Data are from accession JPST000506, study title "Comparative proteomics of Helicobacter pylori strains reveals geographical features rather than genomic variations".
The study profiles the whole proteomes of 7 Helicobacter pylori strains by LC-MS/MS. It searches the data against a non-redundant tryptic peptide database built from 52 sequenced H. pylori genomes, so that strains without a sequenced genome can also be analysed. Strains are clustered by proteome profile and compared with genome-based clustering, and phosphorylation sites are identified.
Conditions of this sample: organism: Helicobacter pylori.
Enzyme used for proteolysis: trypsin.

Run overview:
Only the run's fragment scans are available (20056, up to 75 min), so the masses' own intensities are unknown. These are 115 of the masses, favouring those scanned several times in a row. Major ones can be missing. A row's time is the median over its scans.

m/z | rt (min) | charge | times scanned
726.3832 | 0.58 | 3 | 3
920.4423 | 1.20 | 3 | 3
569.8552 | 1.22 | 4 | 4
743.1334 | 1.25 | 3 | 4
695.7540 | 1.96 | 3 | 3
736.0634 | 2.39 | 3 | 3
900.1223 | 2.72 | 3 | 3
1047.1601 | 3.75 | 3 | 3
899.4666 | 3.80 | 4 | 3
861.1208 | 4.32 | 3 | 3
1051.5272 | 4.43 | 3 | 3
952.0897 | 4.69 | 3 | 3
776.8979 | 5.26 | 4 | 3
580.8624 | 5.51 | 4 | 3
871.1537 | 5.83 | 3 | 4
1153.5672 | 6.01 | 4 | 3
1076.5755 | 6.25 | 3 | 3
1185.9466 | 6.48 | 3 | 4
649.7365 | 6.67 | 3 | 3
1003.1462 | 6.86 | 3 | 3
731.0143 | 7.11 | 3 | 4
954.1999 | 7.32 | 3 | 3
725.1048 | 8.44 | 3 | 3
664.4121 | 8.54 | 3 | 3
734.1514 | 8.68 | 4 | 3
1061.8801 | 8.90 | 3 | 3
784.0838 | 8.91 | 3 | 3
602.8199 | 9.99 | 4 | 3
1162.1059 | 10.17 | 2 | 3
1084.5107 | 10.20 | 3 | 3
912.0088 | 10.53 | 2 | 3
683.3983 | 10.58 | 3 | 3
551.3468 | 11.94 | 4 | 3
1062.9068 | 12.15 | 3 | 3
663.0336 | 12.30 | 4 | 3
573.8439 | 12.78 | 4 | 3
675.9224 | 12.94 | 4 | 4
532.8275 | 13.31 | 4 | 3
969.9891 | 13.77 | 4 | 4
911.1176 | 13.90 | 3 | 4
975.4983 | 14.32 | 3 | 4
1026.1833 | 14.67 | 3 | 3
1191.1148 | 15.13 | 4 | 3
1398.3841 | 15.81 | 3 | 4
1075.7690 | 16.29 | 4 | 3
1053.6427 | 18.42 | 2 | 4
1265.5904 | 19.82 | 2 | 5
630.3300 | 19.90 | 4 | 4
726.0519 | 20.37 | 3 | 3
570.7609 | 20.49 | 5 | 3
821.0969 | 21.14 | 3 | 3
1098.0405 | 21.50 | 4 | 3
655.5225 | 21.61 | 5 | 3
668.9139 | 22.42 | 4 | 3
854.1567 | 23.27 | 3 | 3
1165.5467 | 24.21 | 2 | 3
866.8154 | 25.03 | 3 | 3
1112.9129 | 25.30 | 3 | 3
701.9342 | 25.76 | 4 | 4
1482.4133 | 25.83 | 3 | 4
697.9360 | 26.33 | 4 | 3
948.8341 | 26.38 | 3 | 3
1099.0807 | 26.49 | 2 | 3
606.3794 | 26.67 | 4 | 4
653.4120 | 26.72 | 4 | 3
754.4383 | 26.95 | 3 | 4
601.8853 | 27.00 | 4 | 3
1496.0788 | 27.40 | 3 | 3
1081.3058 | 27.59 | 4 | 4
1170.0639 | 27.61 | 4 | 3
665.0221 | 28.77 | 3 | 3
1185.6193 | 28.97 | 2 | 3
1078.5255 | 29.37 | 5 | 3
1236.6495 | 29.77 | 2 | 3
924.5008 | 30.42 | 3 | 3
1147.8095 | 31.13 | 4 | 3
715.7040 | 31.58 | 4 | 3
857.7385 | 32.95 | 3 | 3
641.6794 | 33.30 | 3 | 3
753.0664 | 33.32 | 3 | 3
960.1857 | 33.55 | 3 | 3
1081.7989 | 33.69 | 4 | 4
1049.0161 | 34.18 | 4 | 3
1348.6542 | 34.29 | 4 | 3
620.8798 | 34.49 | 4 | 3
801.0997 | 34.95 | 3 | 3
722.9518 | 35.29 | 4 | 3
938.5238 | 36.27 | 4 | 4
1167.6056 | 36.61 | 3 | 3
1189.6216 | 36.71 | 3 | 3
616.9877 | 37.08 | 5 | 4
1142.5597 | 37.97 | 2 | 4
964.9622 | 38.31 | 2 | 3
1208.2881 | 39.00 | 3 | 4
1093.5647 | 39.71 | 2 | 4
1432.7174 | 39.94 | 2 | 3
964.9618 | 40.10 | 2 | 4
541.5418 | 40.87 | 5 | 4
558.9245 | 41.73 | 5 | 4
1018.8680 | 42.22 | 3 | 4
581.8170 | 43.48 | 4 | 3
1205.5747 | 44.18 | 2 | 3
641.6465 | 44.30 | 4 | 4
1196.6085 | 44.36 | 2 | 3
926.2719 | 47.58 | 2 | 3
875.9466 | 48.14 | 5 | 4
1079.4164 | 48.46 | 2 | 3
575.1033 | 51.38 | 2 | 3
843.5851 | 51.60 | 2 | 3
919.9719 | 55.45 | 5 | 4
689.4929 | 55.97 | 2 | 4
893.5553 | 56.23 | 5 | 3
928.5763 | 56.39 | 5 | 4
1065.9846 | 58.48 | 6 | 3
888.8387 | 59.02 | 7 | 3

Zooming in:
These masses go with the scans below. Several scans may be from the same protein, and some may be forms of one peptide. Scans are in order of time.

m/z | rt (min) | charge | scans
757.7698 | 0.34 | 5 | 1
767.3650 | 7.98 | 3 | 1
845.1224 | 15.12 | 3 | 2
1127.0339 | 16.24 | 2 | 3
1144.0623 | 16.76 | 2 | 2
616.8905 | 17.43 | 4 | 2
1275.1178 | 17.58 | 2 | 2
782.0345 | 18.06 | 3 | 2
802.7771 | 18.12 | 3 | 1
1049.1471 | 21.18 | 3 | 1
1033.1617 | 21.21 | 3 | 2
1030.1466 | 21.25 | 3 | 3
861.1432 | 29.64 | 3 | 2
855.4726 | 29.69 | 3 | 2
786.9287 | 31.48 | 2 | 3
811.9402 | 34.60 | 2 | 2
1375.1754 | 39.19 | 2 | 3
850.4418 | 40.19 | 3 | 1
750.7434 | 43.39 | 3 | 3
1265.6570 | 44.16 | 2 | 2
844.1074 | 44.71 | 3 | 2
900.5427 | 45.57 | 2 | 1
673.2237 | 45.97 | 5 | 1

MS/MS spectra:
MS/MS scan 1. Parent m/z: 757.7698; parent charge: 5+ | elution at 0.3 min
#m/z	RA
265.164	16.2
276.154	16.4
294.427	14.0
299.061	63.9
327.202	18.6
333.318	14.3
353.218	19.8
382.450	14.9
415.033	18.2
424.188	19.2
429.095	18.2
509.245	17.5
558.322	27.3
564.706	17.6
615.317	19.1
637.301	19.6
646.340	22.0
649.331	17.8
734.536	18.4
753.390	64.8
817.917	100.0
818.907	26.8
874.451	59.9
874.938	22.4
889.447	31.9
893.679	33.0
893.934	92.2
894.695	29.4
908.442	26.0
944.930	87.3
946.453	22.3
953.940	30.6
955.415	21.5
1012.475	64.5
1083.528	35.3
Ions assigned:
276.154	y2
646.340	y6
889.447	y8
558.322	y10(2+)
753.390	y14(2+)
817.917	y15(2+)
874.451	y16(2+)
1083.528	y20(2+)
1012.475	y28(3+)
509.245	b5
637.301	b6
953.940	b18(2+)
944.930	b18-H2O(2+)
424.188	int SAHQ
874.938	y16(2+) isotope
Sequence: [+57.0215]-GVSAHQITTGEAC[+57.0215]HLEASMIEGAFDLLKDEGALEK
Confidence: very weak
Other candidates: GVSAH[+57.0215]QITTGEAC[+57.0215]HLEASMIEGAFDLLKDEGALEK (very weak)
Protein: Hydrogenase/urease maturation factor HypB (hypB, O25560), if the peptide is right

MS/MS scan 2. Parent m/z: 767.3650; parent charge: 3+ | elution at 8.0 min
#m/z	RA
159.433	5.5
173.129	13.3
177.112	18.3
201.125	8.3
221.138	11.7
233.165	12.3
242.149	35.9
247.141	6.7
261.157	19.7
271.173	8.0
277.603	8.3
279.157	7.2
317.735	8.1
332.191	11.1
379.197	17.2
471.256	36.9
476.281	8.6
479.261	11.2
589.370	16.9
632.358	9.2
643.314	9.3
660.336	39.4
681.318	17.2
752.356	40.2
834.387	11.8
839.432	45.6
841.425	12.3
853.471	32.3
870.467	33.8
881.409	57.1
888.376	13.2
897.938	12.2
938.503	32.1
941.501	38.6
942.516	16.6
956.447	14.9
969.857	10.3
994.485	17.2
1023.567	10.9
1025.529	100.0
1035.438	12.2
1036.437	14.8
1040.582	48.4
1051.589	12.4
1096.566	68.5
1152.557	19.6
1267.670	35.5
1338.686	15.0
Ions assigned:
261.157	y2
332.191	y3
479.261	y4
681.318	y6
752.356	y7
881.409	y8
994.485	y9
1152.557	y11
242.149	b2
888.376	b7
1035.438	b8
1036.437	b8 isotope
Sequence: LQTDWEDFLGTLEASDFANK
Confidence: very strong
Protein: Flavodoxin (fldA, Q9ZK53)

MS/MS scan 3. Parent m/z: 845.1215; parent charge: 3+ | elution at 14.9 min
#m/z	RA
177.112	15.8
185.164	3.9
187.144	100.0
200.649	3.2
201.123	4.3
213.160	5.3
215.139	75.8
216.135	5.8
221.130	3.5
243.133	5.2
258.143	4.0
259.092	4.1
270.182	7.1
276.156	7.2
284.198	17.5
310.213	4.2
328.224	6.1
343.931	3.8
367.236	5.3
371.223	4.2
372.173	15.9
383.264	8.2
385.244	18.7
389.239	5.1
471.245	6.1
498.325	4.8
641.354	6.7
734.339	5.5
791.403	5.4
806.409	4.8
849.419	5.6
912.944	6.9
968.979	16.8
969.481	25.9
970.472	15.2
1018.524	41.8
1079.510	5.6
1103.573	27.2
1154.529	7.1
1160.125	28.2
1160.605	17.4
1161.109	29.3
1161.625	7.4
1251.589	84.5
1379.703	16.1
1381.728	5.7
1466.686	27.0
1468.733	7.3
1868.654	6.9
Ions assigned:
276.156	y2
389.239	y3
791.403	y6
1154.529	y9
1251.589	y10
1379.703	y11
1103.573	y19(2+)
1160.125	y20(2+)
215.139	b2
328.224	b3
385.244	b4
258.143	y2-H2O
371.223	y3-H2O
310.213	b3-H2O
367.236	b4-H2O
187.144	a2
185.164	int VL-CO
201.123	int IS
213.160	int VL
216.135	int SK
243.133	int LE
259.092	int EE
270.182	int LGV
284.198	int LLG
372.173	int LEE
383.264	int LLGV
471.245	int VLEE
Sequence: TLLGVVLEEISKPSFEC[+57.0215]LELEK
Confidence: strong
Protein: Replication restart protein PriA (priA, A0A4Y4XJY7)

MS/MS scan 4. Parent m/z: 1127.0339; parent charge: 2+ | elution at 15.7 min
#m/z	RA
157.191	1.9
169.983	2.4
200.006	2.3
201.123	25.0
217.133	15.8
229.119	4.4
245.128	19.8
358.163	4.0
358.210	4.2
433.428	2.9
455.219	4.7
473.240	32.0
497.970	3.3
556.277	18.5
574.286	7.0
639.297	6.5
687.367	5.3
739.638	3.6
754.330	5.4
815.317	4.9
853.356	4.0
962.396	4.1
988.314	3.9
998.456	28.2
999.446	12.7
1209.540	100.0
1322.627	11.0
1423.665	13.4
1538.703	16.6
Ions assigned:
639.297	y5
754.330	y6
998.456	y8
1209.540	y10
1322.627	y11
1423.665	y12
1538.703	y13
229.119	b2
358.163	b3
455.219	b4
201.123	a2
217.133	int PF-CO
245.128	int PF
358.210	int PFL
473.240	int PFLD
574.286	int PFLDT
687.367	int PFLDTI
999.446	y8 isotope
Sequence: DIEPFLDTIPNPFDEDFTK
Confidence: very strong
Protein: Glycosyltransferase family 8 protein (F7218_06430, A0A7K1P199)

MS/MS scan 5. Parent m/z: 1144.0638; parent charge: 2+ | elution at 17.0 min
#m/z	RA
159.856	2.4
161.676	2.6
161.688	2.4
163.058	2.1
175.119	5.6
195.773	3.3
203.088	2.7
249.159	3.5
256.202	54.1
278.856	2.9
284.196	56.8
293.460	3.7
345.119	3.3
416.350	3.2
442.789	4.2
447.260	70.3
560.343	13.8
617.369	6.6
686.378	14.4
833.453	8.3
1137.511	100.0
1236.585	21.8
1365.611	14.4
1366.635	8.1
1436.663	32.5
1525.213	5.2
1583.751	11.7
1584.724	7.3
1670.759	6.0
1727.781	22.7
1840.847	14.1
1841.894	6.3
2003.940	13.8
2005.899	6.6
Ions assigned:
175.119	y1
1137.511	y9
1236.585	y10
1365.611	y11
1436.663	y12
1670.759	y14
1727.781	y15
2003.940	y17
284.196	b2
447.260	b3
560.343	b4
617.369	b5
833.453	b7-H2O
256.202	a2
203.088	int AM
1366.635	y11 isotope
Sequence: [+57.0215]-IIYLGSFAEVPAMFNTWDR
Confidence: moderate
Protein: ABC transporter substrate-binding protein (HG562_07875, A0AAE7TS00), if the peptide is right

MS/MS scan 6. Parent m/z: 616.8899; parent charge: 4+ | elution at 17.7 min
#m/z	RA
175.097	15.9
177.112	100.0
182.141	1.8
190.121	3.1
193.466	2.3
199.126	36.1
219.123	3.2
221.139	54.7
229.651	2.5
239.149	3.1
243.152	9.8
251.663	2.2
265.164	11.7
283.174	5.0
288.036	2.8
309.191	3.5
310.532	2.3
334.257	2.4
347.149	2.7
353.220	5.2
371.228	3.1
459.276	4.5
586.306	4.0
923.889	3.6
Ions assigned: no ion series assigned
Sequence: no confident match

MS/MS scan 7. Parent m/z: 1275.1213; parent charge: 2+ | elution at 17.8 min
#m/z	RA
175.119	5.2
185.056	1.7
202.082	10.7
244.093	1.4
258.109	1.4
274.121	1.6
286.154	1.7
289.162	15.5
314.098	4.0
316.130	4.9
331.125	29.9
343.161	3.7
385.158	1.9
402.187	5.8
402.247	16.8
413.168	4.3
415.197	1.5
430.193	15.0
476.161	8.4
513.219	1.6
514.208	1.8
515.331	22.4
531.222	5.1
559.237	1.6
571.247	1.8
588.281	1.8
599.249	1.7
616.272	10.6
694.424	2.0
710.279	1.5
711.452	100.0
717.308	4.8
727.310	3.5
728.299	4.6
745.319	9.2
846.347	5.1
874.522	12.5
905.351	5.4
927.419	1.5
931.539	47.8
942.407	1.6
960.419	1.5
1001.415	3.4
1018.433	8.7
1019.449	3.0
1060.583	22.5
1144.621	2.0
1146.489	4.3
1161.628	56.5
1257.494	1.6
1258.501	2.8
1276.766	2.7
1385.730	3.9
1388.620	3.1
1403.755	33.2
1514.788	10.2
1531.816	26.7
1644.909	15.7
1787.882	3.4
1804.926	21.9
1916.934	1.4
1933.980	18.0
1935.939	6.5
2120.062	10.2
Ions assigned:
175.119	y1
289.162	y2
402.247	y3
515.331	y4
711.452	y6
874.522	y7
931.539	y8
1060.583	y9
1161.628	y10
1403.755	y12
1531.816	y13
1644.909	y14
1804.926	y15
1933.980	y16
2120.062	y17
202.082	b2
331.125	b3
430.193	b4
616.272	b5
745.319	b6
905.351	b7
1018.433	b8
1146.489	b9
1388.620	b11
694.424	y6-NH3
1514.788	y13-NH3
1916.934	y16-NH3
185.056	b2-NH3
314.098	b3-NH3
413.168	b4-NH3
599.249	b5-NH3
727.310	b6-H2O
1258.501	b10-NH3
588.281	a5
244.093	int NE
258.109	int QE
274.121	int C[+57.0215]L
286.154	int VW
316.130	int WE
343.161	int NEV
402.187	int C[+57.0215]LQ
415.197	int EVW
476.161	int WEC[+57.0215]
531.222	int EC[+57.0215]LQ
1019.449	b8 isotope
Sequence: SNEVWEC[+57.0215]LQEITEGYPVLLNR
Confidence: very strong
Protein: Bifunctional DNA-directed RNA polymerase subunit beta-beta' (rpoBC, O25806)

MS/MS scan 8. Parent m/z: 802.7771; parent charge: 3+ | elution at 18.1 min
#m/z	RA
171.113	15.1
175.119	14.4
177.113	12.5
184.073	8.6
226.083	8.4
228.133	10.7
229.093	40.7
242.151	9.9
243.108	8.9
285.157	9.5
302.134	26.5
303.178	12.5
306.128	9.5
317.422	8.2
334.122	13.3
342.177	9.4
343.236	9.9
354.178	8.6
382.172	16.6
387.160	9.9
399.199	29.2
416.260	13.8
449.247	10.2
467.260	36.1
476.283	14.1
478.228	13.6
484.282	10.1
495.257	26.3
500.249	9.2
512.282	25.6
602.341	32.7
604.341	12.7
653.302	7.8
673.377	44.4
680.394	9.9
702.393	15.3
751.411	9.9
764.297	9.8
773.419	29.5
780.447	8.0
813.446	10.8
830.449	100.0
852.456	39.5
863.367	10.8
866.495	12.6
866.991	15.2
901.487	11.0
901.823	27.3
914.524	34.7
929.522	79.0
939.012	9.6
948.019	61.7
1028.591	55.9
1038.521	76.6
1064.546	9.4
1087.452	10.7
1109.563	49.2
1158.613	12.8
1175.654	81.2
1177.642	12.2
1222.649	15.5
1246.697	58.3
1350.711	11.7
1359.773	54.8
Ions assigned:
175.119	y1
702.393	y6
773.419	y7
830.449	y8
929.522	y9
1028.591	y10
1175.654	y11
1246.697	y12
1359.773	y13
680.394	y13(2+)
780.447	y15(2+)
866.495	y17(2+)
948.019	y18(2+)
171.113	b2
285.157	b3
399.199	b4
512.282	b5
1158.613	y11-NH3
939.012	y18-H2O(2+)
382.172	b4-NH3
495.257	b5-NH3
484.282	a5
228.133	int LN
229.093	int NN
342.177	int LNN
449.247	int IYTA
866.991	y17(2+) isotope
Sequence: GLNNIYTATVLAFVVGAQEAAKR
Confidence: very strong
Protein: Enoyl-ACP reductase (HGK51_02195, A0ABD7CBZ4)

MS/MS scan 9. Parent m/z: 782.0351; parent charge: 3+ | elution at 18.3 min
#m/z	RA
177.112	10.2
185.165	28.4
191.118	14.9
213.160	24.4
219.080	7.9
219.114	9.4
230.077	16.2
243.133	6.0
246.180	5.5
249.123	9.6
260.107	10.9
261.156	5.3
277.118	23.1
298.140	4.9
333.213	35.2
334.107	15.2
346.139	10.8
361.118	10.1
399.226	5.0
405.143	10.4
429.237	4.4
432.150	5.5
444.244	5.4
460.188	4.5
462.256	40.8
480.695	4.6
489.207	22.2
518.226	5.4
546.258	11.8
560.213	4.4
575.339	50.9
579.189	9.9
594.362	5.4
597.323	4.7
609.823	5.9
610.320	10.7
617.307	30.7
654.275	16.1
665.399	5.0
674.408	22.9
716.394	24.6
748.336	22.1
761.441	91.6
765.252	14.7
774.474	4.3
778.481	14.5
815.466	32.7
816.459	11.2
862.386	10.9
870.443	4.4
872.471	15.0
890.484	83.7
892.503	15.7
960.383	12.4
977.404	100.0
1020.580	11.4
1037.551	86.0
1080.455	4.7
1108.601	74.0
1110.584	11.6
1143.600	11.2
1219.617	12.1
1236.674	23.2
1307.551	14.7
Ions assigned:
246.180	y2
333.213	y3
462.256	y4
575.339	y5
674.408	y6
761.441	y7
890.484	y8
1037.551	y9
1108.601	y10
213.160	b2
399.226	b4
546.258	b5
617.307	b6
748.336	b7
862.386	b8
977.404	b9
1307.551	b12
444.244	y4-H2O
872.471	y8-H2O
1219.617	y11-NH3
609.823	y11-H2O(2+)
610.320	y11-NH3(2+)
960.383	b9-NH3
185.165	a2
191.118	int AF-CO
219.080	int M[+15.9949]A
219.114	int AF
230.077	int ND
243.133	int LE
249.123	int FE-CO
260.107	int MQ
277.118	int FE
334.107	int ADM[+15.9949]
361.118	int MND
405.143	int ADM[+15.9949]A
429.237	int ESVL
432.150	int AMND
Sequence: VLADM[+15.9949]AMNDMQAFESVLESVK
Confidence: strong
Protein: Large ribosomal subunit protein bL20 (rplT, A0A0L0Q7E5)

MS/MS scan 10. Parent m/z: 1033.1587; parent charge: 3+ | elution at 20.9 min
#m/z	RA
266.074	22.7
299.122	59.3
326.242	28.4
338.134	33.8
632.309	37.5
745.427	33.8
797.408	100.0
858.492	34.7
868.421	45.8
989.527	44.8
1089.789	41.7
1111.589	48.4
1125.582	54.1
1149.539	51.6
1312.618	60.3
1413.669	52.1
Ions assigned:
632.309	y6
745.427	y7
858.492	y8
989.527	y9
1149.539	y10
1312.618	y11
1413.669	b13
Sequence: ISVDNEEIPIMDGSALTYC[+57.0215]MLLDEAGIK
Confidence: strong
Protein: UDP-3-O-acyl-N-acetylglucosamine deacetylase (lpxC, O25692)

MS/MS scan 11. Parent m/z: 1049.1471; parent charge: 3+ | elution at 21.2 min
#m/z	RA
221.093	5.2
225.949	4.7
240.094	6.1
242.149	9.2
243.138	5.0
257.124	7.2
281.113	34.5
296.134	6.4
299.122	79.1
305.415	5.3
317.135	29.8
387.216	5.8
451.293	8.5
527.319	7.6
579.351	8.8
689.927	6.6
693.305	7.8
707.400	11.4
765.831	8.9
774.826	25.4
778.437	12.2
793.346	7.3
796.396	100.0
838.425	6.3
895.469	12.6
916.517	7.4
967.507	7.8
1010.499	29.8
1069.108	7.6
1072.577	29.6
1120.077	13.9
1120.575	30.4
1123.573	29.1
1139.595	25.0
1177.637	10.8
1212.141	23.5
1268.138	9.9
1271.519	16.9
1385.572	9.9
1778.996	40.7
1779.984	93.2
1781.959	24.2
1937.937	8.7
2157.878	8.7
Ions assigned:
796.396	y7
895.469	y8
1010.499	y9
1123.573	y10
296.134	b2
1271.519	b12
1385.572	b13
693.305	b13(2+)
774.826	b14(2+)
765.831	b14-H2O(2+)
Sequence: TH[+57.0215]ADSSDSATLQNYIETMLDVPFGQYGK
Confidence: very weak
Other candidates: [+57.0215]-THADSSDSATLQNYIETMLDVPFGQYGK (very weak)
Protein: Lon protease (lon, P55995), if the peptide is right

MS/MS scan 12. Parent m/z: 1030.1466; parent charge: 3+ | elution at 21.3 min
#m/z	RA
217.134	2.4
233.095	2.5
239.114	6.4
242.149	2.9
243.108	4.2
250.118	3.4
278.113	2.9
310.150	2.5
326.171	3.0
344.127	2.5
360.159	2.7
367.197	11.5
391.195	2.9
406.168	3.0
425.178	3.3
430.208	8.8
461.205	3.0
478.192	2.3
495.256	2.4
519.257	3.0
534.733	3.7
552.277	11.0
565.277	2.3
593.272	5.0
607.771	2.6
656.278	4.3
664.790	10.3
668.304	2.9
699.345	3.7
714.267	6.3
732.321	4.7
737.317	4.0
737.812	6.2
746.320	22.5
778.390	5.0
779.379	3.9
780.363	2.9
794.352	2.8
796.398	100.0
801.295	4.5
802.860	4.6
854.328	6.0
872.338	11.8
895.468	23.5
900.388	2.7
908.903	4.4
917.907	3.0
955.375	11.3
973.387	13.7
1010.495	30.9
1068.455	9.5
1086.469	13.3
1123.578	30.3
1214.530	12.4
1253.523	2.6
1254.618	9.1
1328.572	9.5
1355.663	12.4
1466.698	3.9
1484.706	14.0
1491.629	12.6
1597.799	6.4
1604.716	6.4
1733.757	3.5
Ions assigned:
367.197	y3
495.256	y4
552.277	y5
699.345	y6
796.398	y7
895.468	y8
1010.495	y9
1123.578	y10
1254.618	y11
1355.663	y12
1484.706	y13
1597.799	y14
239.114	b2
310.150	b3
425.178	b4
714.267	b7
801.295	b8
872.338	b9
973.387	b10
1086.469	b11
1214.530	b12
607.771	b12(2+)
1328.572	b13
664.790	b13(2+)
1491.629	b14
746.320	b14(2+)
1604.716	b15
802.860	b15(2+)
1733.757	b16
917.907	b17(2+)
779.379	y7-NH3
1466.698	y13-H2O
854.328	b9-H2O
955.375	b10-H2O
478.192	b10-H2O(2+)
1068.455	b11-H2O
534.733	b11-H2O(2+)
656.278	b13-NH3(2+)
737.317	b14-H2O(2+)
737.812	b14-NH3(2+)
794.352	b15-NH3(2+)
908.903	b17-H2O(2+)
233.095	int TM
242.149	int LQ
243.108	int QN
250.118	int NY-CO
278.113	int NY
360.159	int MLD
391.195	int NYI
406.168	int QNY
430.208	int PFGQ
461.205	int TMLD
519.257	int LQNY
593.272	int PFGQY
Sequence: THADSSDSATLQNYIETMLDVPFGQYGK
Confidence: very strong
Protein: Lon protease (lon, P55995)

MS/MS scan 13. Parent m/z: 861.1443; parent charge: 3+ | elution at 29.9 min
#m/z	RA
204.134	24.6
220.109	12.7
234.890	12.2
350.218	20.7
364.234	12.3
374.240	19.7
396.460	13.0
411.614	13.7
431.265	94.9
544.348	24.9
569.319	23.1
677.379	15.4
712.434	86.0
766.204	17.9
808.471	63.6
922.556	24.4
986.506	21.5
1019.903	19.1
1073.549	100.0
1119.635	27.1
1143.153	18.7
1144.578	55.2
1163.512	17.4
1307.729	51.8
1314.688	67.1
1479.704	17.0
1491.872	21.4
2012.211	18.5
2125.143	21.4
Ions assigned:
204.134	y2
374.240	y4
431.265	y5
544.348	y6
712.434	y8
986.506	y10
1073.549	y11
1144.578	y12
1314.688	y14
350.218	b3
364.234	int HLI
Sequence: VHLITM[+15.9949]LIDTIGLASC[+57.0215]NPAIGGLGK picked at isotope +1
Confidence: strong
Protein: tRNA uridine 5-carboxymethylaminomethyl modification enzyme MnmG (mnmG, A0A7K1NYV0)

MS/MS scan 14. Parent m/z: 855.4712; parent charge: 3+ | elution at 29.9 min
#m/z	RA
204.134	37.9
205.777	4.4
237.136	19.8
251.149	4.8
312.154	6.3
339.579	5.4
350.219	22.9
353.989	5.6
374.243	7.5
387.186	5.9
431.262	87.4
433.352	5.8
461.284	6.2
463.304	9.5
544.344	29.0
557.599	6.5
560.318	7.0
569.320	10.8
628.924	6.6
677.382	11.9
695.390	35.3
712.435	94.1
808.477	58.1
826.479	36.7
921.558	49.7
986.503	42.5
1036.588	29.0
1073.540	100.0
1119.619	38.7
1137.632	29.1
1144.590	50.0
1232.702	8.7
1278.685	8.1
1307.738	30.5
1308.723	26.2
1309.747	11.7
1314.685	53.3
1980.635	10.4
Ions assigned:
204.134	y2
374.243	y4
431.262	y5
544.344	y6
712.435	y8
826.479	y9
986.503	y10
1073.540	y11
1144.590	y12
1314.685	y14
237.136	b2
350.219	b3
463.304	b4
695.390	b6
808.477	b7
921.558	b8
461.284	b8(2+)
1036.588	b9
1137.632	b10
569.320	b10(2+)
1307.738	b12
677.382	b6-H2O
1119.619	b10-H2O
560.318	b10-H2O(2+)
1232.702	b11-H2O
251.149	int HL
387.186	int DTIG
1308.723	b12 isotope
1309.747	b12 2nd isotope
Sequence: VHLITMLIDTIGLASC[+57.0215]NPAIGGLGK
Confidence: very strong
Protein: tRNA uridine 5-carboxymethylaminomethyl modification enzyme MnmG (mnmG, A0A7K1NYV0)

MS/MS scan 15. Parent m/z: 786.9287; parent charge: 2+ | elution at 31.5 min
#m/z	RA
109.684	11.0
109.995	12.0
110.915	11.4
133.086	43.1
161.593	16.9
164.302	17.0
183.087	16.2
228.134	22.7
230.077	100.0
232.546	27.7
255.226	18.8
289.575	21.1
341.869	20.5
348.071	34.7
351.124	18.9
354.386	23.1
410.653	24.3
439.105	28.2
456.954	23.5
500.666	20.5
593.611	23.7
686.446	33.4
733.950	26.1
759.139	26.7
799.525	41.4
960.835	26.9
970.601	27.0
Ions assigned:
686.446	y6
799.525	y7
230.077	b2
Sequence: DNLNWMIALIIEK
Confidence: strong
Protein: Methyl-accepting chemotaxis protein (EGW01_07350, A0A3N5CDL4)

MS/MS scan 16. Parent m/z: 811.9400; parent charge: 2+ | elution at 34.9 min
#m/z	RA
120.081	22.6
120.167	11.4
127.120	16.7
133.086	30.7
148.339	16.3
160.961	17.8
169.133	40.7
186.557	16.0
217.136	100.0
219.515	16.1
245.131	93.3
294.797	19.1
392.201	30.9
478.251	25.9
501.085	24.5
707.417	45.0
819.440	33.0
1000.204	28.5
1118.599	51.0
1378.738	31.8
Ions assigned:
478.251	y4
819.440	y7
1118.599	y10
1378.738	y12
245.131	b2
392.201	b3
217.136	a2
120.081	imm. F
Sequence: LMFLDALVEITETK
Confidence: strong
Protein: Efflux RND transporter permease subunit HefC (hefC, A0A7K1P0W8)

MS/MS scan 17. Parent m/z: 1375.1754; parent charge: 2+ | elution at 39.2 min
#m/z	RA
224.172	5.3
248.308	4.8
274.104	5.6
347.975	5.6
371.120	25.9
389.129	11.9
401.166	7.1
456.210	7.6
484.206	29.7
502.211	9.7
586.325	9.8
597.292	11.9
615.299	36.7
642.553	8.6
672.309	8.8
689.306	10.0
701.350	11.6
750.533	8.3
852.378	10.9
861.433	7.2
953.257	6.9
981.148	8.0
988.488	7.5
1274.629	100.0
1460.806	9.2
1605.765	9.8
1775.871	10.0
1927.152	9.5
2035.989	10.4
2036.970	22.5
Ions assigned:
586.325	y4
701.350	y5
1274.629	y10
2035.989	y18
389.129	b4
502.211	b5
615.299	b6
371.120	b4-H2O
484.206	b5-H2O
597.292	b6-H2O
274.104	int GDT
689.306	int PEYAID
2036.970	y18 isotope
Sequence: DGDTILVGGFGLC[+57.0215]GIPEYAIDYIYK
Confidence: strong
Protein: Succinyl-CoA:3-ketoacid coenzyme A transferase subunit A (scoA, Q9ZLE3)

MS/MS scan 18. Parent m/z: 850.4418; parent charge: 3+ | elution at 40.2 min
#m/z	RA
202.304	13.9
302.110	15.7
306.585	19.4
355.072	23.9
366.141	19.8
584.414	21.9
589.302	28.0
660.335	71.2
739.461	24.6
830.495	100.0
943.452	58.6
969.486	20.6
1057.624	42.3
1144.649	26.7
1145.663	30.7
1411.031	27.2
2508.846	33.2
Ions assigned:
830.495	y7
1057.624	y9
1144.649	y10
589.302	b6
660.335	b7
943.452	b9
1145.663	y10 isotope
Sequence: APTGYVAPWWEFSNITNELLLK
Confidence: strong
Protein: Peptidoglycan deacetylase (pgdA, O25080)

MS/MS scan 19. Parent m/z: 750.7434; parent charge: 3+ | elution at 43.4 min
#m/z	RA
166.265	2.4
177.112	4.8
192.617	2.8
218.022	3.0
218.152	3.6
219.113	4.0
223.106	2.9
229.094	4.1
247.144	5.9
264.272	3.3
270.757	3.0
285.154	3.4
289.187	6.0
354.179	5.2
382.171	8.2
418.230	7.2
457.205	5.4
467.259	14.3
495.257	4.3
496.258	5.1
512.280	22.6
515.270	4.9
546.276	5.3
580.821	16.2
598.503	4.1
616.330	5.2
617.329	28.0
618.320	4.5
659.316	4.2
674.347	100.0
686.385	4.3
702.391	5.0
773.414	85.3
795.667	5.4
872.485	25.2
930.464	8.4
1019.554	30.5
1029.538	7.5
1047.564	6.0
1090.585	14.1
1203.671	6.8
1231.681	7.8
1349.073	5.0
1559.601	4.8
Against scan 8, this peptide measures about 156.10 Da lighter. Shared peaks include that scan's b3 and b5. Shifted by that mass: that scan's y7 to 617.329 (y6 here), y8 to 674.347 (y7 here), y9 to 773.414 (y8 here), y10 to 872.485 (y9 here), y11 to 1019.554 (y10 here).
Ions assigned:
218.152	y2
289.187	y3
418.230	y4
546.276	y5
617.329	y6
674.347	y7
773.414	y8
872.485	y9
1019.554	y10
1090.585	y11
1203.671	y12
702.391	y14(2+)
285.154	b3
512.280	b5
1047.564	b10
1231.681	b12
382.171	b4-NH3
495.257	b5-NH3
930.464	b9-H2O
1029.538	b10-H2O
219.113	int AF
229.094	int NN
247.144	int FV
Sequence: GLNNIYTATVLAFVVGAQEAAK
Confidence: very strong
Protein: Enoyl-ACP reductase (HGK51_02195, A0ABD7CBZ4)

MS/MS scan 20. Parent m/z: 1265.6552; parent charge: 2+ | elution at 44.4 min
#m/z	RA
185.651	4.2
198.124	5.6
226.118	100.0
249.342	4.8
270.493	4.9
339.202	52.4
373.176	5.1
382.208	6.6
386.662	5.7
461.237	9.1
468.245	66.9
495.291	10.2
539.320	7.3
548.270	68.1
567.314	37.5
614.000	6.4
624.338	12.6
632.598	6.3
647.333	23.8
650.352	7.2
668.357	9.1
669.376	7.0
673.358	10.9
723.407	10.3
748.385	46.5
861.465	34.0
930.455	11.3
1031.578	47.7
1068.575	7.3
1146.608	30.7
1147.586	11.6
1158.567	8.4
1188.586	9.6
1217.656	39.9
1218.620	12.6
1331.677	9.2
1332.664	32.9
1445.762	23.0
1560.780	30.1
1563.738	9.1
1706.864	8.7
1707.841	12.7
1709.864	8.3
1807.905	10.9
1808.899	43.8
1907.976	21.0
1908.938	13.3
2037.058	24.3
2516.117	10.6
Ions assigned:
461.237	y4
548.270	y5
647.333	y6
748.385	y7
861.465	y8
1031.578	y10
1331.677	y13
1706.864	y16
1807.905	y17
382.208	b4
495.291	b5
624.338	b6
723.407	b7
373.176	y3-NH3
339.202	int PQI
468.245	int PQIE
567.314	int PQIEV
668.357	int PQIEVT
1707.841	y16 isotope
Sequence: GVPQIEVTFDIDANGILTVSAQDK
Confidence: very strong
Protein: Chaperone protein DnaK (dnaK, P55994)

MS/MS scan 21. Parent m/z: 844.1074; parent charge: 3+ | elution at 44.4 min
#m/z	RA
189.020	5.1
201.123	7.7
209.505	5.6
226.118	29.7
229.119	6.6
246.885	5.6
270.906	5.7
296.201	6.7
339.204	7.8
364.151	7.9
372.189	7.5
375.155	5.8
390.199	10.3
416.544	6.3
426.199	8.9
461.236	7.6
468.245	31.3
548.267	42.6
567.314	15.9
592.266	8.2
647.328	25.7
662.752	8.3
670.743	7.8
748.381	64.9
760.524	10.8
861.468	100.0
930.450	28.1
Same neutral mass as scan 20, at another charge and at about the same time. Shared peaks include that scan's y4, y5, y6, y7 and y8.
Ions assigned:
390.199	y3
461.236	y4
548.267	y5
647.328	y6
748.381	y7
861.468	y8
372.189	y3-H2O
201.123	int VT
226.118	int PQ
229.119	int EV
339.204	int PQI
364.151	int TFD
468.245	int PQIE
567.314	int PQIEV
Sequence: GVPQIEVTFDIDANGILTVSAQDK
Confidence: strong
Protein: Chaperone protein DnaK (dnaK, P55994)

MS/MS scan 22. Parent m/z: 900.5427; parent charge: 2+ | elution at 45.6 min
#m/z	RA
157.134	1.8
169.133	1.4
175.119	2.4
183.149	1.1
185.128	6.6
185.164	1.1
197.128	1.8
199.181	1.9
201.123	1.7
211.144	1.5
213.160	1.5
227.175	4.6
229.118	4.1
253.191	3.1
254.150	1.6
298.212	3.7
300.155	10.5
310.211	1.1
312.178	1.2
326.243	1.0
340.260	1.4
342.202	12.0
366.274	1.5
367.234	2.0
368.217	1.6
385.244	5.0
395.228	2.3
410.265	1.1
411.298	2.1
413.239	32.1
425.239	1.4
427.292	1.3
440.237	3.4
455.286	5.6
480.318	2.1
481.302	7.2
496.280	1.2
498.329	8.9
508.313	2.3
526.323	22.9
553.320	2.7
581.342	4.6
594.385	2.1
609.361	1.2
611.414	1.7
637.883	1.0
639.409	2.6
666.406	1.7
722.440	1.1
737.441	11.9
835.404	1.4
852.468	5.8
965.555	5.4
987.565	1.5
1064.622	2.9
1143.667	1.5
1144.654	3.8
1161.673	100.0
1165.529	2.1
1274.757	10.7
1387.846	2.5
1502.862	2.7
Ions assigned:
175.119	y1
312.178	y2
440.237	y4
553.320	y5
666.406	y6
737.441	y7
852.468	y8
965.555	y9
1064.622	y10
1161.673	y11
581.342	y11(2+)
1274.757	y12
637.883	y12(2+)
1387.846	y13
1502.862	y14
185.128	b2
298.212	b3
413.239	b4
526.323	b5
639.409	b6
1143.667	y11-H2O
1144.654	y11-NH3
395.228	b4-H2O
508.313	b5-H2O
157.134	a2
385.244	a4
498.329	a5
611.414	a6
169.133	int PV-CO
183.149	int LP-CO
185.164	int VI-CO
197.128	int PV
199.181	int LL-CO
201.123	int LD-CO
211.144	int LP
213.160	int VI
227.175	int LL
229.118	int LD
300.155	int ALD
310.211	int LPV
342.202	int LDL
425.239	int PVID
455.286	int LDLL
496.280	int PVIDA
609.361	int PVIDAL
Sequence: IALDLLPVIDALLGAHR
Confidence: very strong
Protein: Protein GrpE (grpE, A0AAE7DTC8)

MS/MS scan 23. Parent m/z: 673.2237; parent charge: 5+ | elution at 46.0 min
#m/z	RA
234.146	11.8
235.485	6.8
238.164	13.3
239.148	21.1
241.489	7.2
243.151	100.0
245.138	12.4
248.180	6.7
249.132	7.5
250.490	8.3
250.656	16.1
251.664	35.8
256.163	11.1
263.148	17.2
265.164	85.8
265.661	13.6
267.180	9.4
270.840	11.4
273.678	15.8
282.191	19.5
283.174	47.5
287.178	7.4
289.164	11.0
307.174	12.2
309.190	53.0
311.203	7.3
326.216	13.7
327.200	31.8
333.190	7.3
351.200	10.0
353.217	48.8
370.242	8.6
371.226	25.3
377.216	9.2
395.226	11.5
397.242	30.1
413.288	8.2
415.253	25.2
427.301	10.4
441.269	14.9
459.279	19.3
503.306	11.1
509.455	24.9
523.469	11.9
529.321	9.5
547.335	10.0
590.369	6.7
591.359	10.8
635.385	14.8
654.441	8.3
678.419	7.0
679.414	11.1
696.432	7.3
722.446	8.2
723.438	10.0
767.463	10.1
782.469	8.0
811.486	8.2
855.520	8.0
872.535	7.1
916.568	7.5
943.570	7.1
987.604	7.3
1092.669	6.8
Ions assigned: no ion series assigned
Sequence: unassigned

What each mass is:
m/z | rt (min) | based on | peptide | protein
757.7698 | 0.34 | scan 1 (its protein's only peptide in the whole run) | [+57.0215]-GVSAHQITTGEAC[+57.0215]HLEASMIEGAFDLLKDEGALEK (only a guess) | hypB, if the peptide is right (rests on one peptide)
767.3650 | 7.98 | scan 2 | LQTDWEDFLGTLEASDFANK | fldA
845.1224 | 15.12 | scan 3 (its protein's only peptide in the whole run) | TLLGVVLEEISKPSFEC[+57.0215]LELEK | priA (rests on one peptide)
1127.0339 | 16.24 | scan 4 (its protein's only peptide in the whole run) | DIEPFLDTIPNPFDEDFTK | Glycosyltransferase family 8 protein (A0A7K1P199) (rests on one peptide)
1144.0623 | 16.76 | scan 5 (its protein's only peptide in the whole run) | [+57.0215]-IIYLGSFAEVPAMFNTWDR (uncertain) | ABC transporter substrate-binding protein (A0AAE7TS00), if the peptide is right (rests on one peptide)
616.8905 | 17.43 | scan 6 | unknown | -
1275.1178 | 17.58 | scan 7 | SNEVWEC[+57.0215]LQEITEGYPVLLNR | rpoBC
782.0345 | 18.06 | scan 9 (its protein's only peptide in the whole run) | VLADM[+15.9949]AMNDMQAFESVLESVK | rplT (rests on one peptide)
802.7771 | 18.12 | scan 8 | GLNNIYTATVLAFVVGAQEAAKR | Enoyl-ACP reductase (A0ABD7CBZ4)
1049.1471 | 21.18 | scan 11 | TH[+57.0215]ADSSDSATLQNYIETMLDVPFGQYGK (only a guess) | lon, if the peptide is right
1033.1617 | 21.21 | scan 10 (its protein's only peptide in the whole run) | ISVDNEEIPIMDGSALTYC[+57.0215]MLLDEAGIK | lpxC (rests on one peptide)
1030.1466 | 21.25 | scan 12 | THADSSDSATLQNYIETMLDVPFGQYGK | lon
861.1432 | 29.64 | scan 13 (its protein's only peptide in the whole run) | VHLITM[+15.9949]LIDTIGLASC[+57.0215]NPAIGGLGK picked at isotope +1 | mnmG (rests on one peptide)
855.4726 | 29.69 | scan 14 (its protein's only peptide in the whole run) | VHLITMLIDTIGLASC[+57.0215]NPAIGGLGK | mnmG (rests on one peptide)
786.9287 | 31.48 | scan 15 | DNLNWMIALIIEK | Methyl-accepting chemotaxis protein (A0A3N5CDL4)
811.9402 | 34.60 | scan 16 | LMFLDALVEITETK | hefC
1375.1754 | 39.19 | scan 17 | DGDTILVGGFGLC[+57.0215]GIPEYAIDYIYK | scoA
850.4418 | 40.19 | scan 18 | APTGYVAPWWEFSNITNELLLK | pgdA
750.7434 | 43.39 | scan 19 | GLNNIYTATVLAFVVGAQEAAK | Enoyl-ACP reductase (A0ABD7CBZ4)
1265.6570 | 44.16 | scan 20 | GVPQIEVTFDIDANGILTVSAQDK | dnaK
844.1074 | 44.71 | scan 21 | GVPQIEVTFDIDANGILTVSAQDK | dnaK
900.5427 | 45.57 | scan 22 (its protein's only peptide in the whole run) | IALDLLPVIDALLGAHR | grpE (rests on one peptide)
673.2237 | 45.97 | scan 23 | unknown | -

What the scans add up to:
- Scans 8 and 19: 2 peptides of Enoyl-ACP reductase (HGK51_02195, A0ABD7CBZ4). These scans cover residues 117-139 of its 262 residues.